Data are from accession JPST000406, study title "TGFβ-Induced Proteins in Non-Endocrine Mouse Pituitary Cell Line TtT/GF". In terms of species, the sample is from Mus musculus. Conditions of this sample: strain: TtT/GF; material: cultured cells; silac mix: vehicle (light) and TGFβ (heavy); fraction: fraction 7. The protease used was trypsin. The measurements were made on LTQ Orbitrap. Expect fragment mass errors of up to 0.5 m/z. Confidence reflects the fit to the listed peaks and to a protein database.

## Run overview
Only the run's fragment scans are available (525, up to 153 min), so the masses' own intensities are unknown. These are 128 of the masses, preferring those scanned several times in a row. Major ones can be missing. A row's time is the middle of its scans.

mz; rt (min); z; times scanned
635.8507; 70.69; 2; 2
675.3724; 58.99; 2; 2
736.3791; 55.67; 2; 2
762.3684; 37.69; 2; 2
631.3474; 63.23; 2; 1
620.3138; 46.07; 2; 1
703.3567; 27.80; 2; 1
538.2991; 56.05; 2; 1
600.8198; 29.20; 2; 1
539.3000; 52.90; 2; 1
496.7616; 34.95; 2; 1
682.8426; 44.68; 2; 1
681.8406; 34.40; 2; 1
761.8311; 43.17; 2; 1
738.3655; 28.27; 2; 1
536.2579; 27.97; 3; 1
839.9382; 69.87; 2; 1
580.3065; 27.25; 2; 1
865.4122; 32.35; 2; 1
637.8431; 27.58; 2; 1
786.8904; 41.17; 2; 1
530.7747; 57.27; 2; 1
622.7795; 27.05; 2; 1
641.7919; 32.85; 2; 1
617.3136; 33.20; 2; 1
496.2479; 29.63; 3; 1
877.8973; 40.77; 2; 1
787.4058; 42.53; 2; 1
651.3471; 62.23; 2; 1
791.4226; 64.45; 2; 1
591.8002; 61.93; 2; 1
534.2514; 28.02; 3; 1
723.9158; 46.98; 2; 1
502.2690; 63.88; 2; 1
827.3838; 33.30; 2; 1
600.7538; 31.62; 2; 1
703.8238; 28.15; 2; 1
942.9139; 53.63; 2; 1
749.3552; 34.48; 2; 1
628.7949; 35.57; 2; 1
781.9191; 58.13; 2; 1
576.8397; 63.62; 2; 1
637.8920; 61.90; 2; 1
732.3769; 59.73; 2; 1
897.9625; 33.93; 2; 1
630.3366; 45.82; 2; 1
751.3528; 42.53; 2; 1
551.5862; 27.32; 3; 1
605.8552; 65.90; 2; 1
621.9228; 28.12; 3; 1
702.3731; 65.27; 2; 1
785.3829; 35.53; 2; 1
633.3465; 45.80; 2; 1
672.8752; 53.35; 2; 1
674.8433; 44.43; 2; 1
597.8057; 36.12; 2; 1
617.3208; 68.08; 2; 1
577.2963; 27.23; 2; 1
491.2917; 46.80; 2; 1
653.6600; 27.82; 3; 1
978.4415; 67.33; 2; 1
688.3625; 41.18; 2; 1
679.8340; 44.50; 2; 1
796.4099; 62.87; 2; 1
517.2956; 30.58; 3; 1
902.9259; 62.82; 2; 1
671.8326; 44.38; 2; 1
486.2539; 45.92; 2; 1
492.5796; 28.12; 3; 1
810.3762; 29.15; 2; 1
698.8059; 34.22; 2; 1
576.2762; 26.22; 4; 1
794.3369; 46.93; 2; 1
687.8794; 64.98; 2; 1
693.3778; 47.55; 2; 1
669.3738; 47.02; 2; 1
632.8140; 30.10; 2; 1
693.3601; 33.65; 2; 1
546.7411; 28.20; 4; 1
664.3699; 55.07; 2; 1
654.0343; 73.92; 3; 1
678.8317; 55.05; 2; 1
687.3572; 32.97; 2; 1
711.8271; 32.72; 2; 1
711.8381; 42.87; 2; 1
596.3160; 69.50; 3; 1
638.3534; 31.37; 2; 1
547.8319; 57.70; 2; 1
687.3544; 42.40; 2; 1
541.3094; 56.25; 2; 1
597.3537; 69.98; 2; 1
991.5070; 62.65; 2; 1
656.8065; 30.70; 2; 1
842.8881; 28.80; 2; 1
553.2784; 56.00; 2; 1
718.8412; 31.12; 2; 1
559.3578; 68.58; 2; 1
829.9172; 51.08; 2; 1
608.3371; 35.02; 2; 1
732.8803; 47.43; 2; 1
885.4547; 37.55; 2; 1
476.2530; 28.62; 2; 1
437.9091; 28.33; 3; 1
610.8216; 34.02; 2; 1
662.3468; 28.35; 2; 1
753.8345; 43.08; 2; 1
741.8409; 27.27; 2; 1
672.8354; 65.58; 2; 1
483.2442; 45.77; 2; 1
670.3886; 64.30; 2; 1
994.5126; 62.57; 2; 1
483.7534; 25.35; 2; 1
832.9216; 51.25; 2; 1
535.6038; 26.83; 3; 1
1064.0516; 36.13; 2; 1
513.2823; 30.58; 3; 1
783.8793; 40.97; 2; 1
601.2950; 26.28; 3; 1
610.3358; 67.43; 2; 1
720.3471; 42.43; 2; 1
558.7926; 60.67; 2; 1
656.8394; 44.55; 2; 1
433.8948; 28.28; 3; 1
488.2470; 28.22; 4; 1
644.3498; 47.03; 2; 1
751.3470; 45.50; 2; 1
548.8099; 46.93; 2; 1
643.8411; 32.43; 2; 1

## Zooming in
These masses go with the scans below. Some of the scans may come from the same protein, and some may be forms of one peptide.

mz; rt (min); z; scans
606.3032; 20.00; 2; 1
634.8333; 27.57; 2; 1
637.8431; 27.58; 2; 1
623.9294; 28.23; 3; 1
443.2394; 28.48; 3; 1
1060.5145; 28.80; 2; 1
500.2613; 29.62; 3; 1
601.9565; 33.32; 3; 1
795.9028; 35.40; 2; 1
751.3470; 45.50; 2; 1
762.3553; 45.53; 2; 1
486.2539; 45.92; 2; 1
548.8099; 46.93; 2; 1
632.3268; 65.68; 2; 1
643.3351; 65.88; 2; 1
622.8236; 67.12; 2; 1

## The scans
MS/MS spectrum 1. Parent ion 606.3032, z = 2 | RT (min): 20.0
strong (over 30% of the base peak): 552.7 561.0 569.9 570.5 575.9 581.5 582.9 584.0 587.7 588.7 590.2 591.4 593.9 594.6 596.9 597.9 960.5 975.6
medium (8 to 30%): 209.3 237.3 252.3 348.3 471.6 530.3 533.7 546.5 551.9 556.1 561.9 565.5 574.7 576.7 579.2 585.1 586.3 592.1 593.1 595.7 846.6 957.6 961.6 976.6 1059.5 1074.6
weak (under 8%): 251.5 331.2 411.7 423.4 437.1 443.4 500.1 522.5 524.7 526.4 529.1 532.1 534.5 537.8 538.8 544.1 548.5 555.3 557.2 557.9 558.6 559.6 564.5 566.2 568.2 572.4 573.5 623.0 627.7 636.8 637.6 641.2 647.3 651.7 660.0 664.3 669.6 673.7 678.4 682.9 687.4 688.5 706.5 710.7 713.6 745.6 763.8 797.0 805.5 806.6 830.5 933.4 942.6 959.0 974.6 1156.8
Peptide: HVETNTYDVK[+6.0201]
ID confidence: 0.99
From: Advillin (Avil, O88398)
Peaks accounted for:
y2 252.3
y4 530.3
y6 745.6
y7 846.6
y8 975.6
y9 1074.6
b2 237.3
b5 581.5
b8 960.5
b9 1059.5
y8-H2O 957.6
b3-H2O 348.3
b6-H2O 664.3
b8-H2O 942.6
a2 209.3
p-H2O++ 596.9
b8 isotope 961.6
y8 isotope 976.6

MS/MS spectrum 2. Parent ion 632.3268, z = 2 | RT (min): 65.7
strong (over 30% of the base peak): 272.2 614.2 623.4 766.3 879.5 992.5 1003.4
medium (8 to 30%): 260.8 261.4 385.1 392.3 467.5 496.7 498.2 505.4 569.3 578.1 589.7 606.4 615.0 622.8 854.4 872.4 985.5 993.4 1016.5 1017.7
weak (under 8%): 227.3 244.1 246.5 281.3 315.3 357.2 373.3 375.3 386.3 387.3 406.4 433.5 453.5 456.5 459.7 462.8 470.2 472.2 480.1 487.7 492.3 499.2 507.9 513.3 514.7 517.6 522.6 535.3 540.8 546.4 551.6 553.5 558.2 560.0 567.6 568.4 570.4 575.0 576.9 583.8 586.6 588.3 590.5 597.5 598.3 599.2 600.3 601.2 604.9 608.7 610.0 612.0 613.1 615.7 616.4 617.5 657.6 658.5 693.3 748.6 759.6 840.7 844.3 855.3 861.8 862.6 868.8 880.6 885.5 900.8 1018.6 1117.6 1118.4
Peptide: DGVILC[+57.0215]TLMNK
ID confidence: 0.99
From: Calponin-2 (Cnn2, Q08093)
Peaks accounted for:
y2 261.4
y3 392.3
y4 505.4
y5 606.4
y6 766.3
y7 879.5
y8 992.5
y8++ 496.7
b3 272.2
b4 385.1
b5 498.2
b8 872.4
b9 1003.4
b10 1117.6
y5-H2O 588.3
b8-H2O 854.4
b9-H2O 985.5
a4 357.2
p-H2O++ 623.4
b5 isotope 499.2
b8-H2O isotope 855.3
y7 isotope 880.6
y8 isotope 993.4

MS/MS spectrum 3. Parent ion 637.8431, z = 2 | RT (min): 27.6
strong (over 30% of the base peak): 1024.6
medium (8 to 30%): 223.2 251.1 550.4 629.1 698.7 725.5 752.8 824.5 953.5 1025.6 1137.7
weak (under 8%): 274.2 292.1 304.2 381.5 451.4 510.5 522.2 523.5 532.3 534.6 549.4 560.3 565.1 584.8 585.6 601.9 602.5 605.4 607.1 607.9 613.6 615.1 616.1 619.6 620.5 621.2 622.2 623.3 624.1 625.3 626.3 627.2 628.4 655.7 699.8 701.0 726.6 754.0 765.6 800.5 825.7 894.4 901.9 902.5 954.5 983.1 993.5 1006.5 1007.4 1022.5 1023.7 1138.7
Peptide: HIAEVSQEVTR[+6.0201]
ID confidence: 0.99
From: Syntaxin-binding protein 1 (Stxbp1, O08599)
Peaks accounted for:
y4 510.5
y6 725.5
y7 824.5
y8 953.5
y9 1024.6
y10 1137.7
b2 251.1
b4 451.4
b5 550.4
b8 894.4
b9 993.5
y5-H2O 620.5
b3-H2O 304.2
a2 223.2
p-H2O++ 629.1
y6 isotope 726.6
y7 isotope 825.7
y8 isotope 954.5
y9 isotope 1025.6
y10 isotope 1138.7

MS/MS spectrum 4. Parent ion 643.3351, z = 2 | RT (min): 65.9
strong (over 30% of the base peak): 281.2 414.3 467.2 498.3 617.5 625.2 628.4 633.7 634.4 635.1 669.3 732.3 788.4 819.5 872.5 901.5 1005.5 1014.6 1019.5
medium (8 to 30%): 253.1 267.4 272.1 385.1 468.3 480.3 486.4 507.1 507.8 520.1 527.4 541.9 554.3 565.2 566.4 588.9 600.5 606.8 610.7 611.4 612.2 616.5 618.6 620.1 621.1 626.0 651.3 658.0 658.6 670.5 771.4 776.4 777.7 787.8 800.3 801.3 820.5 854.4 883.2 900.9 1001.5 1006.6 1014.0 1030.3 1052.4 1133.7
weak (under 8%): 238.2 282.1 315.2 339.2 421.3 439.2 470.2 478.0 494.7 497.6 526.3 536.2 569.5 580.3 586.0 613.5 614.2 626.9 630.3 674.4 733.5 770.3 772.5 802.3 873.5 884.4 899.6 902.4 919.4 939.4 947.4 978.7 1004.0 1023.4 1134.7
Relative to scan 2, the neutral mass is about 22.02 Da heavier. Shared peaks include scan 2's b3, b5 and b8. Shifted by that mass: scan 2's y3 to 414.3, y4 to 527.4, y5 to 628.4, y6 to 788.4, y7 to 901.5.
Peptide: DGVILC[+57.0215]TLM[+15.9949]NK[+6.0201]
ID confidence: 0.99
From: Calponin-2 (Cnn2, Q08093)
Peaks accounted for:
y2 267.4
y3 414.3
y4 527.4
y5 628.4
y6 788.4
y7 901.5
y8 1014.6
y8++ 507.8
y10++ 586.0
b3 272.1
b5 498.3
b8 872.5
b9 1019.5
b10 1133.7
y5-NH3 611.4
y6-NH3 771.4
y7-NH3 884.4
b5-H2O 480.3
b8-H2O 854.4
b9-H2O 1001.5
p-H2O++ 634.4
y6-NH3 isotope 772.5
b8 isotope 873.5
y7 isotope 902.4
b10 isotope 1134.7

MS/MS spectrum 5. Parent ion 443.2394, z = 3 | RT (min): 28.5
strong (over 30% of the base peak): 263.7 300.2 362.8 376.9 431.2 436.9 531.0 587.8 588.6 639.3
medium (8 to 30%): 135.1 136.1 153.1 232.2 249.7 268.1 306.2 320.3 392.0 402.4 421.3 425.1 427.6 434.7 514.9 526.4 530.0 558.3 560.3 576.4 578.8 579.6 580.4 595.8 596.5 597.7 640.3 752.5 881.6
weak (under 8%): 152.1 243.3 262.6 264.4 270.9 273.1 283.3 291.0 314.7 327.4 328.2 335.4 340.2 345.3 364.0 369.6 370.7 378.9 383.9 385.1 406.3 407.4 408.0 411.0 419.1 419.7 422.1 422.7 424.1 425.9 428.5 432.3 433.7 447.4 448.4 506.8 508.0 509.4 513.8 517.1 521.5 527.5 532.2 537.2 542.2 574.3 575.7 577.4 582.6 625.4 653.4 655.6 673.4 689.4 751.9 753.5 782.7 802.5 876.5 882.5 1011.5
Peptide: DFEK[+6.0201]ILEFM[+15.9949]K[+6.0201]
ID confidence: 0.99
From: Integrin alpha-L (Itgal, P24063)
Peaks accounted for:
y1 153.1
y2 300.2
y3 447.4
y4 576.4
y5 689.4
y5++ 345.3
y6 802.5
b4 526.4
b4++ 263.7
b5 639.3
b5++ 320.3
b6 752.5
b6++ 376.9
b7 881.6
b8++ 514.9
b9++ 588.6
y1-NH3 136.1
y4-H2O 558.3
b4-NH3 509.4
b9-H2O++ 579.6
b4 isotope 527.5
y4 isotope 577.4
b5 isotope 640.3
b6 isotope 753.5
b7 isotope 882.5

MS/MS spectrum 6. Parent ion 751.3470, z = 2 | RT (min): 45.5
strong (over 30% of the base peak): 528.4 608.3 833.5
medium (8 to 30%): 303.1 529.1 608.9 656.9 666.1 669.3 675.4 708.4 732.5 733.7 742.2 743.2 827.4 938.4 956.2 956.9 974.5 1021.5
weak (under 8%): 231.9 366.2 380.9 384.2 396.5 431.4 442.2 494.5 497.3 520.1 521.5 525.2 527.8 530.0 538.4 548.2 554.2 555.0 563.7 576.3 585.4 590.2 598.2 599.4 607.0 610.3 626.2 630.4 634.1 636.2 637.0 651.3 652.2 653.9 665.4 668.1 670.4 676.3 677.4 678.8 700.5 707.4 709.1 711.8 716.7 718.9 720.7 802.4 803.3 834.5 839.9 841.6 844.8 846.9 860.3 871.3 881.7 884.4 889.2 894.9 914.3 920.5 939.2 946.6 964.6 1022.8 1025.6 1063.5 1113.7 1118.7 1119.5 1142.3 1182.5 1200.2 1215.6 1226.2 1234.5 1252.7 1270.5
Peptide: GDGGPPGMTGFPGAAGR
ID confidence: 0.99
From: Collagen alpha-2(I) chain (Col1a2, Q01149)
Peaks accounted for:
y3 303.1
y5 431.4
y6 528.4
y7 675.4
y8 732.5
y9 833.5
y10 964.6
y11 1021.5
y12 1118.7
y13++ 608.3
y14++ 637.0
y15++ 665.4
b5 384.2
b7 538.4
b8 669.3
b10 827.4
b11 974.5
b5-H2O 366.2
b8-H2O 651.3
b15-H2O 1252.7
p-H2O++ 742.2
b8-H2O isotope 652.2
b8 isotope 670.4
y7 isotope 676.3
y8 isotope 733.7
y9 isotope 834.5
y12 isotope 1119.5

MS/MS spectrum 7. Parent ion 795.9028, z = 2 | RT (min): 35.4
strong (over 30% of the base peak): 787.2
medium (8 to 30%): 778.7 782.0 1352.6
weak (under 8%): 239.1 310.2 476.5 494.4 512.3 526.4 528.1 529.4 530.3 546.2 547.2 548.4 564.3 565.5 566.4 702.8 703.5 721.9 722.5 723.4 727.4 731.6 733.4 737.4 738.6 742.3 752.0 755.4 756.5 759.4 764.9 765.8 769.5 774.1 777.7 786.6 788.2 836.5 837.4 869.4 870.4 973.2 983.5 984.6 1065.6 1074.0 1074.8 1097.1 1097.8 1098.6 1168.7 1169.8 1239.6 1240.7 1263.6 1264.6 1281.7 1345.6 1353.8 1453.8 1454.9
Peptide: HTLAANFNPVSEER[+6.0201]
ID confidence: 0.99
From: Cation-dependent mannose-6-phosphate receptor (M6pr, P24668)
Peaks accounted for:
y6 722.5
y7 836.5
y8 983.5
y9 1097.8
y10 1168.7
y11 1239.6
y12 1352.6
b7 755.4
b8 869.4
p-H2O++ 787.2
y6 isotope 723.4
b7 isotope 756.5
y7 isotope 837.4
b8 isotope 870.4
y8 isotope 984.6
y9 isotope 1098.6
y10 isotope 1169.8
y11 isotope 1240.7
y12 isotope 1353.8

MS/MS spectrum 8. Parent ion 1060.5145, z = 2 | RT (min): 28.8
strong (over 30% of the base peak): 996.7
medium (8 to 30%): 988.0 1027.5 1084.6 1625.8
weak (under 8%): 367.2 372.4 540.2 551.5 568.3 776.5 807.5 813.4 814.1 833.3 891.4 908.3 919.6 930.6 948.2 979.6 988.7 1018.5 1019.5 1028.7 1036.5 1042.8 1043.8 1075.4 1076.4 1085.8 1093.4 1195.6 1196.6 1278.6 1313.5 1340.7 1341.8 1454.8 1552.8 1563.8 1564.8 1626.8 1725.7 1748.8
Peptide: GAPGPDGNNGAQGPPGPQGVQGGK[+6.0201]
ID confidence: 0.99
From: Collagen alpha-2(I) chain (Col1a2, Q01149)
Peaks accounted for:
y11 1027.5
y12 1084.6
y16 1454.8
y18 1625.8
y18++ 813.4
y20++ 919.6
y22++ 996.7
b11 908.3
b12 1036.5
b19 1626.8
y13-NH3 1195.6
b11-NH3 891.4
b12-NH3 1019.5
y22-H2O++ or y22-NH3++ 988.0
y11 isotope 1028.7
y12 isotope 1085.8
y13-NH3 isotope 1196.6

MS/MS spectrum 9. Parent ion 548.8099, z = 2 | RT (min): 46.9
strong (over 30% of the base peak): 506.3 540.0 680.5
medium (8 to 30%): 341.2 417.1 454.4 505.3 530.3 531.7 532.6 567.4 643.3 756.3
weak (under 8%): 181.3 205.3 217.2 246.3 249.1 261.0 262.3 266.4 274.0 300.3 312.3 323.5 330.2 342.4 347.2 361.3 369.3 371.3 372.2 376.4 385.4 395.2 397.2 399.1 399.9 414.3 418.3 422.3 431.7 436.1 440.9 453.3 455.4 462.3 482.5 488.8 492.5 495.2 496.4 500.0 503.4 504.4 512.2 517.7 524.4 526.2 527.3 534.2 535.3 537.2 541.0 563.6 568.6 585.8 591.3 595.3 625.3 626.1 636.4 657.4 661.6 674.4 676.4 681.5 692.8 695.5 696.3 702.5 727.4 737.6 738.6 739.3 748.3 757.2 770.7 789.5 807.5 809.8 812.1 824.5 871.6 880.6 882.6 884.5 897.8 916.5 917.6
Peptide: TDTVIILC[+57.0215]R[+6.0201]
ID confidence: 0.99
From: Calcyclin-binding protein (Cacybp, Q9CXW3)
Peaks accounted for:
y1 181.3
y2 341.2
y3 454.4
y4 567.4
y5 680.5
y7 880.6
b2 217.2
b4 417.1
b5 530.3
b6 643.3
b7 756.3
b8 916.5
b6-H2O 625.3
p-H2O++ 540.0
b4 isotope 418.3
y3 isotope 455.4
y5 isotope 681.5
b7 isotope 757.2
b8 isotope 917.6

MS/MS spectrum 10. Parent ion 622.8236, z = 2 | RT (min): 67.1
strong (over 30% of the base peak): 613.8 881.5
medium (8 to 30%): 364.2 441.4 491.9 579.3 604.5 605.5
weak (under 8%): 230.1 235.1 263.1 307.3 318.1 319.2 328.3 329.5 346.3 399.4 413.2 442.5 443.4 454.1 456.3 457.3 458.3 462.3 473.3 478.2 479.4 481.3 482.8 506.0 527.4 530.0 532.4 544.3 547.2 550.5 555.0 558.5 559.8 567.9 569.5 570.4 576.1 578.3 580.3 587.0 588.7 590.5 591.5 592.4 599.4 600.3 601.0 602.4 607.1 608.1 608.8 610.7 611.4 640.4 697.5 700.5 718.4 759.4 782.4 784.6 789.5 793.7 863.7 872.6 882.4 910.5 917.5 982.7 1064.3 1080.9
Peptide: DFTPSGIAGAFR[+6.0201]
ID confidence: 0.99
From: ATP synthase F(0) complex subunit f, mitochondrial (Atp5mf, P56135)
Peaks accounted for:
y2 328.3
y4 456.3
y5 527.4
y7 697.5
y8 784.6
y9 881.5
y9++ 441.4
y10 982.7
y10++ 491.9
b2 263.1
b3 364.2
b7 718.4
b8 789.5
b10 917.5
b7-H2O 700.5
a2 235.1
p-H2O++ 613.8
y4 isotope 457.3
y9 isotope 882.4

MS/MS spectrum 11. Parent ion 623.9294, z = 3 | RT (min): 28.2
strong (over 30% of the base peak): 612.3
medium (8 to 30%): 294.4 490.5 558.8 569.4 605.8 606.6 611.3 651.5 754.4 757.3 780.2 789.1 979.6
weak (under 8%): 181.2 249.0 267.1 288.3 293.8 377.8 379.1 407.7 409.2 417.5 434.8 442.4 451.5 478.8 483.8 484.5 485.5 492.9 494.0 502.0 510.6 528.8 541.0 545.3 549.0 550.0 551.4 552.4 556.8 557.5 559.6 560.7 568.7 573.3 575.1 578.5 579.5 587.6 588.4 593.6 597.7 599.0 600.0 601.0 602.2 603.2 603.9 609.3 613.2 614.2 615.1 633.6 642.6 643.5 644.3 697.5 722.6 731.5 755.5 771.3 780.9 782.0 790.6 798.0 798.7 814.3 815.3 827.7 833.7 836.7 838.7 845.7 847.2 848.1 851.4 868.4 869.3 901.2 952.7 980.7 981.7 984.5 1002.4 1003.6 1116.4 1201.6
Peptide: C[+57.0215]DC[+57.0215]HALGSTNGQC[+57.0215]DIR[+6.0201]
ID confidence: 0.99
From: Laminin subunit gamma-1 (Lamc1, P02468)
Peaks accounted for:
y2 294.4
y3 409.2
y4 569.4
y5 697.5
y6 754.4
y7 868.4
y8++ 485.5
y9++ 528.8
y10++ 557.5
b6 757.3
b7 814.3
b8 901.2
b9 1002.4
b10++ 558.8
b12++ 651.5
b13++ 731.5
b14-H2O++ or b14-NH3++ 780.2
b14++ or y14-H2O++ 789.1
y6 isotope 755.5
b7 isotope 815.3
y7 isotope 869.3
b9 isotope 1003.6

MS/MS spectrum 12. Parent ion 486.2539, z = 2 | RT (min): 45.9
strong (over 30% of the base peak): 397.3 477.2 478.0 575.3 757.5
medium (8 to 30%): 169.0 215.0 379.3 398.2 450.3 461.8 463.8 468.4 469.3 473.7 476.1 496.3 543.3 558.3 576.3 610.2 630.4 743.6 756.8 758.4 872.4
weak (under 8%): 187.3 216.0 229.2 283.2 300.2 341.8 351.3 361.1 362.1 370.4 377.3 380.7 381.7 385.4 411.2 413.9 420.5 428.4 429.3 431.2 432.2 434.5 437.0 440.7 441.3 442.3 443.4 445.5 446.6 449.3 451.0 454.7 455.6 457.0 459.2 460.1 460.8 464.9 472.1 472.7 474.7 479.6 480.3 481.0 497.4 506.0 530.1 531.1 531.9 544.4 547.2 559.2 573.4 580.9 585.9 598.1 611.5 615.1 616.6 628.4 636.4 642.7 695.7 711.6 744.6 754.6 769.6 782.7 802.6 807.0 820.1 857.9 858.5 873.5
Peptide: VDFNVPM[+15.9949]K[+6.0201]
ID confidence: 0.98
From: Phosphoglycerate kinase 1 (Pgk1, P09411) (or a close relative)
Peaks accounted for:
y3 397.3
y4 496.3
y5 610.2
y6 757.5
y7 872.4
b2 215.0
b4 476.1
b5 575.3
b4-NH3 459.2
b5-NH3 558.3
y6++ or y3-H2O 379.3
p-H2O++ 477.2
y3 isotope 398.2
y4 isotope 497.4
b5-NH3 isotope 559.2
b5 isotope 576.3
y6 isotope 758.4
y7 isotope 873.5

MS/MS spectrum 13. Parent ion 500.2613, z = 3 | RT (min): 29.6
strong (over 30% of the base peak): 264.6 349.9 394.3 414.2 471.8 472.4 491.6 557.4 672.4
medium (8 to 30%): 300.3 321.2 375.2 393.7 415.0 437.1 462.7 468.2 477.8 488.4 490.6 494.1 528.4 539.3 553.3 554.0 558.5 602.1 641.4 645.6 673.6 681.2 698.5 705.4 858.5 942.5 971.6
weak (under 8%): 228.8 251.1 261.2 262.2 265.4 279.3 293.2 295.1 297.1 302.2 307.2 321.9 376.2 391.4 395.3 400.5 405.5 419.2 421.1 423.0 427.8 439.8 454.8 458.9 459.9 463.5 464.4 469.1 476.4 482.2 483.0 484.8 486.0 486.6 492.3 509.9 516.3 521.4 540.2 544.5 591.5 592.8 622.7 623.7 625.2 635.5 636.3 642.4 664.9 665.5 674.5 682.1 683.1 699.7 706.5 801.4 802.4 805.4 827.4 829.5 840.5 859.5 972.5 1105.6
Peptide: HR[+6.0201]LDLGEDYPSGK[+6.0201]
ID confidence: 0.99
From: ATP-dependent RNA helicase DHX15 (Dhx15, O35286)
Peaks accounted for:
y4 394.3
y5 557.4
y6 672.4
y7 801.4
y8 858.5
y9 971.6
y12++ 681.2
b2 300.3
b4 528.4
b4++ 264.6
b5 641.4
b5++ 321.2
b6 698.5
b6++ 349.9
b7++ 414.2
b8 942.5
b8++ 471.8
b9 1105.6
b9++ 553.3
b10++ 602.1
b11++ 645.6
y5-H2O 539.3
b8-H2O++ 462.7
y5-H2O isotope 540.2
y5 isotope 558.5
b5 isotope 642.4
b6 isotope 699.7
y8 isotope 859.5
y9 isotope 972.5

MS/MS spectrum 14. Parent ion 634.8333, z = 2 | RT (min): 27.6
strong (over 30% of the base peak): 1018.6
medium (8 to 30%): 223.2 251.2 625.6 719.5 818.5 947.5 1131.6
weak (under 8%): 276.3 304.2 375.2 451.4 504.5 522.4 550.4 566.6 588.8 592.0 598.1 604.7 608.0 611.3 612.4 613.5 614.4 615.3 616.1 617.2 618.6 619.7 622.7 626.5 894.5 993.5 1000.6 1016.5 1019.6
Against scan 3, the neutral mass is about 6.02 Da lighter. Recurring here: scan 3's b2, b4, b5, b8 and b9. Shifted by that mass: scan 3's y4 to 504.5, y6 to 719.5, y7 to 818.5, y8 to 947.5, y9 to 1018.6.
Peptide: HIAEVSQEVTR
ID confidence: 0.99
From: Syntaxin-binding protein 1 (Stxbp1, O08599)
Peaks accounted for:
y2 276.3
y4 504.5
y6 719.5
y7 818.5
y8 947.5
y9 1018.6
y10 1131.6
b2 251.2
b4 451.4
b5 550.4
b8 894.5
b9 993.5
b3-H2O 304.2
a2 223.2
p-H2O++ 625.6
y9 isotope 1019.6

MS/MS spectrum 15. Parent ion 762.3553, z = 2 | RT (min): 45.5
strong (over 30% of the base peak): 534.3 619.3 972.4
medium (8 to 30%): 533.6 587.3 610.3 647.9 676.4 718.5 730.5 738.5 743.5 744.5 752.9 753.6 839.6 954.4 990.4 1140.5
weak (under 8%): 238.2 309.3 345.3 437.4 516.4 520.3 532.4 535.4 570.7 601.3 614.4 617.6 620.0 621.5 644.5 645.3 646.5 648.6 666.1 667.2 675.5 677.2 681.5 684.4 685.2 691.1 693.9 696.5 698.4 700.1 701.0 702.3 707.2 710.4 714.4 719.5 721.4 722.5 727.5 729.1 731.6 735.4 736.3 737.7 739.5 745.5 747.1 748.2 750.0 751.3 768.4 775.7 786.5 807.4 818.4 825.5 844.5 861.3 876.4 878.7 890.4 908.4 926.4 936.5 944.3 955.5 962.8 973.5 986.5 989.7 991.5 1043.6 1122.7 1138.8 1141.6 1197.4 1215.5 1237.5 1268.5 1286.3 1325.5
Relative to scan 6, this peptide measures about 22.02 Da heavier. Shifted by that mass, divided by the ion's charge: scan 6's y10 to 986.5, y11 to 1043.6, y12 to 1140.5, y13++ to 619.3, y14++ to 647.9.
Peptide: GDGGPPGM[+15.9949]TGFPGAAGR[+6.0201]
ID confidence: 0.99
From: Collagen alpha-2(I) chain (Col1a2, Q01149)
Peaks accounted for:
y2 238.2
y3 309.3
y6 534.3
y7 681.5
y8 738.5
y9 839.6
y10 986.5
y11 1043.6
y12 1140.5
y13++ 619.3
y14++ 647.9
y15++ 676.4
b8 685.2
b9 786.5
b11 990.4
b14 1215.5
y6-H2O 516.4
y8-NH3 721.4
y13-H2O++ 610.3
b8-H2O 667.2
b9-H2O 768.4
b11-H2O 972.4
b14-H2O 1197.4
b15-H2O 1268.5
b16-H2O 1325.5
p-H2O++ 753.6
y6 isotope 535.4
y8 isotope 739.5
b11-H2O isotope 973.5
b11 isotope 991.5
y12 isotope 1141.6

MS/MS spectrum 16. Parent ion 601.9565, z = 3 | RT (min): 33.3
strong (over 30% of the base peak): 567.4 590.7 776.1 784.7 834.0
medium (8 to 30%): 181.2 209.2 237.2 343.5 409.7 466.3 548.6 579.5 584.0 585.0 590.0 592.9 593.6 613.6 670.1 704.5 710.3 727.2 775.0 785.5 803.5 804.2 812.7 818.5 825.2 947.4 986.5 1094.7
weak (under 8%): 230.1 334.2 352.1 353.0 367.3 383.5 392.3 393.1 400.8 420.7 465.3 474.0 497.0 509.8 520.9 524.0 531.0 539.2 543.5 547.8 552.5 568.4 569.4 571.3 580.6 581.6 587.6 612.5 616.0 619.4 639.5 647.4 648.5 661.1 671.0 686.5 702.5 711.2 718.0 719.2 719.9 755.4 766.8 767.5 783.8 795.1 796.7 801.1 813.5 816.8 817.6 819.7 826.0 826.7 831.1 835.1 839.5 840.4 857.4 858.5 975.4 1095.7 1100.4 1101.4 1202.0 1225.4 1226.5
Peptide: HVDNIMFENHTVADR[+6.0201]
ID confidence: 0.99
From: Nuclear protein localization protein 4 homolog (Nploc4, P60670)
Peaks accounted for:
y1 181.2
y3 367.3
y5 567.4
y6 704.5
y7 818.5
y8 947.4
y9 1094.7
y9++ 547.8
y10++ 613.6
y12++ 727.2
y13++ 784.7
y14++ 834.0
b2 237.2
b5 579.5
b6 710.3
b7 857.4
b8 986.5
b10++ 619.4
b14++ 812.7
b3-H2O 334.2
b7-H2O 839.5
b14-H2O++ 803.5
a2 209.2
y7++ or y10+++ 409.7
y4 or b4 466.3
y11++ or b11++ 670.1
y5 isotope 568.4
b5 isotope 580.6
b6 isotope 711.2
b7-H2O isotope 840.4
y9 isotope 1095.7

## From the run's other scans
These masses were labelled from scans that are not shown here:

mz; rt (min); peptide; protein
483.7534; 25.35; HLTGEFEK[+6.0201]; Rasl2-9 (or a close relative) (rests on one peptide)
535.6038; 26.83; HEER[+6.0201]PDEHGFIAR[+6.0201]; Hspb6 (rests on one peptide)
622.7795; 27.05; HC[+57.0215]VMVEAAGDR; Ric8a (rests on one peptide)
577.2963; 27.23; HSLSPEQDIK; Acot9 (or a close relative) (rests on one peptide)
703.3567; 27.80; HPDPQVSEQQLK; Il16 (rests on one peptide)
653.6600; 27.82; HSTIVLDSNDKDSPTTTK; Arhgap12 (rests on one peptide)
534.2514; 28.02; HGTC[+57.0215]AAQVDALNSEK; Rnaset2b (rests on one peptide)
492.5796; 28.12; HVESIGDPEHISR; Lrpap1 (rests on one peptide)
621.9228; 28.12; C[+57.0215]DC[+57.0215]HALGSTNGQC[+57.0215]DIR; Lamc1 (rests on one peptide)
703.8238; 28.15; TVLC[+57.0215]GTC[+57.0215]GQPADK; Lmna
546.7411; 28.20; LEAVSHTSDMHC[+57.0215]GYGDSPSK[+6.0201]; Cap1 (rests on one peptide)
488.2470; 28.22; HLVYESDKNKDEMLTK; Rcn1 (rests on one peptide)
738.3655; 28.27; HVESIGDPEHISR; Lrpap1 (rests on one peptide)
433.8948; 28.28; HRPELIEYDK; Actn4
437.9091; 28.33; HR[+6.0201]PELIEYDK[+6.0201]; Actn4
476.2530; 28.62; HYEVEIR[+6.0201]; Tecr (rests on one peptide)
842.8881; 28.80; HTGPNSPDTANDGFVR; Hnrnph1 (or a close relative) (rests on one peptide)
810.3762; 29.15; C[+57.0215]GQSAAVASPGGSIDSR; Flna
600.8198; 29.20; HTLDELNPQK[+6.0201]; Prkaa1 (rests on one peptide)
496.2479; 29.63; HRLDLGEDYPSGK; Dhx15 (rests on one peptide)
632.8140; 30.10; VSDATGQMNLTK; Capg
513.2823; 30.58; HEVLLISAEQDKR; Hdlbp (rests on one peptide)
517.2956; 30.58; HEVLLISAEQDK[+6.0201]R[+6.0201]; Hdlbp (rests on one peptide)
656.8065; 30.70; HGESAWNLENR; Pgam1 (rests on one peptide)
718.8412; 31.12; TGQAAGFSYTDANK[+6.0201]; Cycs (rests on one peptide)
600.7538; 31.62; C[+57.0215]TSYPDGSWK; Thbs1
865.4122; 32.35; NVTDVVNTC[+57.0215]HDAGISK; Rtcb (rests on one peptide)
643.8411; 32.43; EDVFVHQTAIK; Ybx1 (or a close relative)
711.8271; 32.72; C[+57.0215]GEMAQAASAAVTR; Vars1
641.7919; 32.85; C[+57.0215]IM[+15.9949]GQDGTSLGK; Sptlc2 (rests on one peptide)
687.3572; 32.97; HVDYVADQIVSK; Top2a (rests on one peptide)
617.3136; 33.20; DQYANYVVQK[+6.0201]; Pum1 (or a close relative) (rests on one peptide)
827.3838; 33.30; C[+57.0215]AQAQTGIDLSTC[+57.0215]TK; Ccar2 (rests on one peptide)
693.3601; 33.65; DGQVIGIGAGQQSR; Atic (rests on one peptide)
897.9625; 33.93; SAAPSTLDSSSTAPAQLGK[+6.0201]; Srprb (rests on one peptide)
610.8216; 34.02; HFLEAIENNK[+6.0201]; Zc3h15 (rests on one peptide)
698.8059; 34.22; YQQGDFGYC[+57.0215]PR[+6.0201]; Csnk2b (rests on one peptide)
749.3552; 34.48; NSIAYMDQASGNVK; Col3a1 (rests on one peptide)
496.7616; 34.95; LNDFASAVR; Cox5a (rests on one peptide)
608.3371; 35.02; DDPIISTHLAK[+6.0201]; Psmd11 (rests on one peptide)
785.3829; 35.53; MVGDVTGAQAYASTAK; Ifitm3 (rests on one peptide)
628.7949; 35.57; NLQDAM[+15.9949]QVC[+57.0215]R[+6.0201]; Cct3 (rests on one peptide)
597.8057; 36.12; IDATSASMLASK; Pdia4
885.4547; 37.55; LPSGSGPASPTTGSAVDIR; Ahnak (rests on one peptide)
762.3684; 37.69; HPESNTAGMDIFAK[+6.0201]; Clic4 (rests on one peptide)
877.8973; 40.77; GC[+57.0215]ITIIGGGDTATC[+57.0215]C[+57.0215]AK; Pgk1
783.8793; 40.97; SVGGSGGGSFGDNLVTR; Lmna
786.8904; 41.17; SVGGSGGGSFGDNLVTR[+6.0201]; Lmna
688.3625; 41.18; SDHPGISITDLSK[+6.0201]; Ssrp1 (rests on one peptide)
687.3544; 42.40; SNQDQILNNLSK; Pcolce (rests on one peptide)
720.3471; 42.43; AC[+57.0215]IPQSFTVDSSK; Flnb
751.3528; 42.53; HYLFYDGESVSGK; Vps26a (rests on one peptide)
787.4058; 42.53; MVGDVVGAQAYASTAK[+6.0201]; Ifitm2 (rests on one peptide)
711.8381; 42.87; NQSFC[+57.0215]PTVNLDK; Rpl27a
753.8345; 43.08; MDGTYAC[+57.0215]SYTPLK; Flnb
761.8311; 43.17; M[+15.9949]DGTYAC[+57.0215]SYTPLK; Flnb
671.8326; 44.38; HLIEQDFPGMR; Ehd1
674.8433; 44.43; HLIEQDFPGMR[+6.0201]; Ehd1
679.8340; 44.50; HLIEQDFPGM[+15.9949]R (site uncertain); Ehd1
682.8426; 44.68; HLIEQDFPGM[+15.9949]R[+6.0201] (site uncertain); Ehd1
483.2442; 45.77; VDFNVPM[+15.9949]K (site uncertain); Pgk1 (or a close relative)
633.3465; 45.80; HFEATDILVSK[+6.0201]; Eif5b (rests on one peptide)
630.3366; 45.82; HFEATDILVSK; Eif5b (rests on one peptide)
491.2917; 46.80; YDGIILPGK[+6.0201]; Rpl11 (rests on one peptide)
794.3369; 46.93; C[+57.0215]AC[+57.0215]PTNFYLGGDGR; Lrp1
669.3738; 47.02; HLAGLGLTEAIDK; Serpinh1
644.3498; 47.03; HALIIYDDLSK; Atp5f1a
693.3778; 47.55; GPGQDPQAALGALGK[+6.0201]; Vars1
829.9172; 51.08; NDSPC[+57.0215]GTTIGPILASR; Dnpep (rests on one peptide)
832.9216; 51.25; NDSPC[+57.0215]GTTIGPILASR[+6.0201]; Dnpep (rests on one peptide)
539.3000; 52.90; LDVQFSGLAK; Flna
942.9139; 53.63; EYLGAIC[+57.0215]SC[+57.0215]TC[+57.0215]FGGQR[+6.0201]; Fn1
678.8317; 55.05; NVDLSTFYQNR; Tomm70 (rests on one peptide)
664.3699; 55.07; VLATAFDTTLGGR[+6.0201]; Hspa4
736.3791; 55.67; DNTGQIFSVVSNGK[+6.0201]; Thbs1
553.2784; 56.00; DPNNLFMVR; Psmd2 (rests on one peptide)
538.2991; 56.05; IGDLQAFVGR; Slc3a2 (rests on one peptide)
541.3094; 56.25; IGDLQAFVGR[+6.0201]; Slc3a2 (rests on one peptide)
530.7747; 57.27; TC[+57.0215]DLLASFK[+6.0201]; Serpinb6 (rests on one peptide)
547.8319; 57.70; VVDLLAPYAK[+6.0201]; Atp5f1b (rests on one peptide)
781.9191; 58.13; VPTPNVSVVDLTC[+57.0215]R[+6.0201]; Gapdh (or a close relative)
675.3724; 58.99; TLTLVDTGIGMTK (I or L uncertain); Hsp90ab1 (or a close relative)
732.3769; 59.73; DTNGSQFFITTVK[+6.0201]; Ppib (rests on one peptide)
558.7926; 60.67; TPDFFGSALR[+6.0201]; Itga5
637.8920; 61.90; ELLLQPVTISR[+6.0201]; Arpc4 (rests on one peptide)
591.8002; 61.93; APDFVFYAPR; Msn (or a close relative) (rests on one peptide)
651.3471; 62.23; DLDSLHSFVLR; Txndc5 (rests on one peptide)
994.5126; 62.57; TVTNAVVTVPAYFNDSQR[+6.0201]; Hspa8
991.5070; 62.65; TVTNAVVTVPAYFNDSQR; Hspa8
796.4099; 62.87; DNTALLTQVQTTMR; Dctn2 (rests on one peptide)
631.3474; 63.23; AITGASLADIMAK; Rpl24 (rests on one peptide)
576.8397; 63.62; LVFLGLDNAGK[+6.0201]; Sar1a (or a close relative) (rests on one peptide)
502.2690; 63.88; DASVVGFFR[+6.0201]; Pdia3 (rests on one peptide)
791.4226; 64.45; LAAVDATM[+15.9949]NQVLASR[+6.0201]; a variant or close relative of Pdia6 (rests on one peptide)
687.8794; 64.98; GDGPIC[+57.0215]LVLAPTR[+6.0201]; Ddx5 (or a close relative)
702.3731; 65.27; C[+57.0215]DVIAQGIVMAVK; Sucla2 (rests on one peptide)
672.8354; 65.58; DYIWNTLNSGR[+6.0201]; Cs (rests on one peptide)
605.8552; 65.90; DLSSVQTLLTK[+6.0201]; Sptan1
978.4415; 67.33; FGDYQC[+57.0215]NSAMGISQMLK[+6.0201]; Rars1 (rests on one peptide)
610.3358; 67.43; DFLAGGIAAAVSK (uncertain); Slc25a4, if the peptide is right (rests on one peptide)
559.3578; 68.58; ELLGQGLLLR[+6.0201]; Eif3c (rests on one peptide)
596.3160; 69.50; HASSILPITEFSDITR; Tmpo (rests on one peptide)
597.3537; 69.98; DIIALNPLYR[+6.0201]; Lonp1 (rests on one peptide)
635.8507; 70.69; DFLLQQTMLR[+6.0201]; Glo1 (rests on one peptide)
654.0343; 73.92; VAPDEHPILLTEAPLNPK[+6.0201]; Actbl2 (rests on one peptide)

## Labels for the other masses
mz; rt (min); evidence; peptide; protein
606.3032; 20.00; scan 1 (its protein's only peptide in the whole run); HVETNTYDVK[+6.0201]; Avil (rests on one peptide)
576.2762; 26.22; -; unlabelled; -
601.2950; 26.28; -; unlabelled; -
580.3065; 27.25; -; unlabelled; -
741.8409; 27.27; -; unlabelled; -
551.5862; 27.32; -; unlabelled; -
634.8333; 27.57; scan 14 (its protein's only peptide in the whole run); HIAEVSQEVTR; Stxbp1 (rests on one peptide)
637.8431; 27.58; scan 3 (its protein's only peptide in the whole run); HIAEVSQEVTR[+6.0201]; Stxbp1 (rests on one peptide)
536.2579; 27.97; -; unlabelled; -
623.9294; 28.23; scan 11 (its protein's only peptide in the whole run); C[+57.0215]DC[+57.0215]HALGSTNGQC[+57.0215]DIR[+6.0201]; Lamc1 (rests on one peptide)
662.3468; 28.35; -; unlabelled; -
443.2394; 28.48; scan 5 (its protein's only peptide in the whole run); DFEK[+6.0201]ILEFM[+15.9949]K[+6.0201]; Itgal (rests on one peptide)
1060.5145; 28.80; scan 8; GAPGPDGNNGAQGPPGPQGVQGGK[+6.0201]; Col1a2
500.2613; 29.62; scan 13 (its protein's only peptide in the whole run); HR[+6.0201]LDLGEDYPSGK[+6.0201]; Dhx15 (rests on one peptide)
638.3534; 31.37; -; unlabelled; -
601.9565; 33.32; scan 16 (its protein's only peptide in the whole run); HVDNIMFENHTVADR[+6.0201]; Nploc4 (rests on one peptide)
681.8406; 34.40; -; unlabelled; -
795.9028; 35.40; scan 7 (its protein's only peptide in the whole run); HTLAANFNPVSEER[+6.0201]; M6pr (rests on one peptide)
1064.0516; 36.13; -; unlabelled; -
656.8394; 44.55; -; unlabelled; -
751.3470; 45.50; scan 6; GDGGPPGMTGFPGAAGR; Col1a2
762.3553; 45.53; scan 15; GDGGPPGM[+15.9949]TGFPGAAGR[+6.0201]; Col1a2
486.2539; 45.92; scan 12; VDFNVPM[+15.9949]K[+6.0201]; Pgk1 (or a close relative)
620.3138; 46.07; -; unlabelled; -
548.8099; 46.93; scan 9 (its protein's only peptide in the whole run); TDTVIILC[+57.0215]R[+6.0201]; Cacybp (rests on one peptide)
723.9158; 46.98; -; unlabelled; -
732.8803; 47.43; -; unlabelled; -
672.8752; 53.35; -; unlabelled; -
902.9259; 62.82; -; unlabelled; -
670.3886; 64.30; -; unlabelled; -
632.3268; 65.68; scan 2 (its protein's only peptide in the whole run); DGVILC[+57.0215]TLMNK; Cnn2 (rests on one peptide)
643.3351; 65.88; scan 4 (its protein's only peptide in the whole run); DGVILC[+57.0215]TLM[+15.9949]NK[+6.0201]; Cnn2 (rests on one peptide)
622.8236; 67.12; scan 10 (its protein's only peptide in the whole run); DFTPSGIAGAFR[+6.0201]; Atp5mf (rests on one peptide)
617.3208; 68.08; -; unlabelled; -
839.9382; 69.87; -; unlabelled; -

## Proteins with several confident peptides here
- Scans 6, 8 and 15: 2 peptides of Collagen alpha-2(I) chain (Col1a2, Q01149). These scans cover residues 526-549 and 784-800 of its 1372 residues.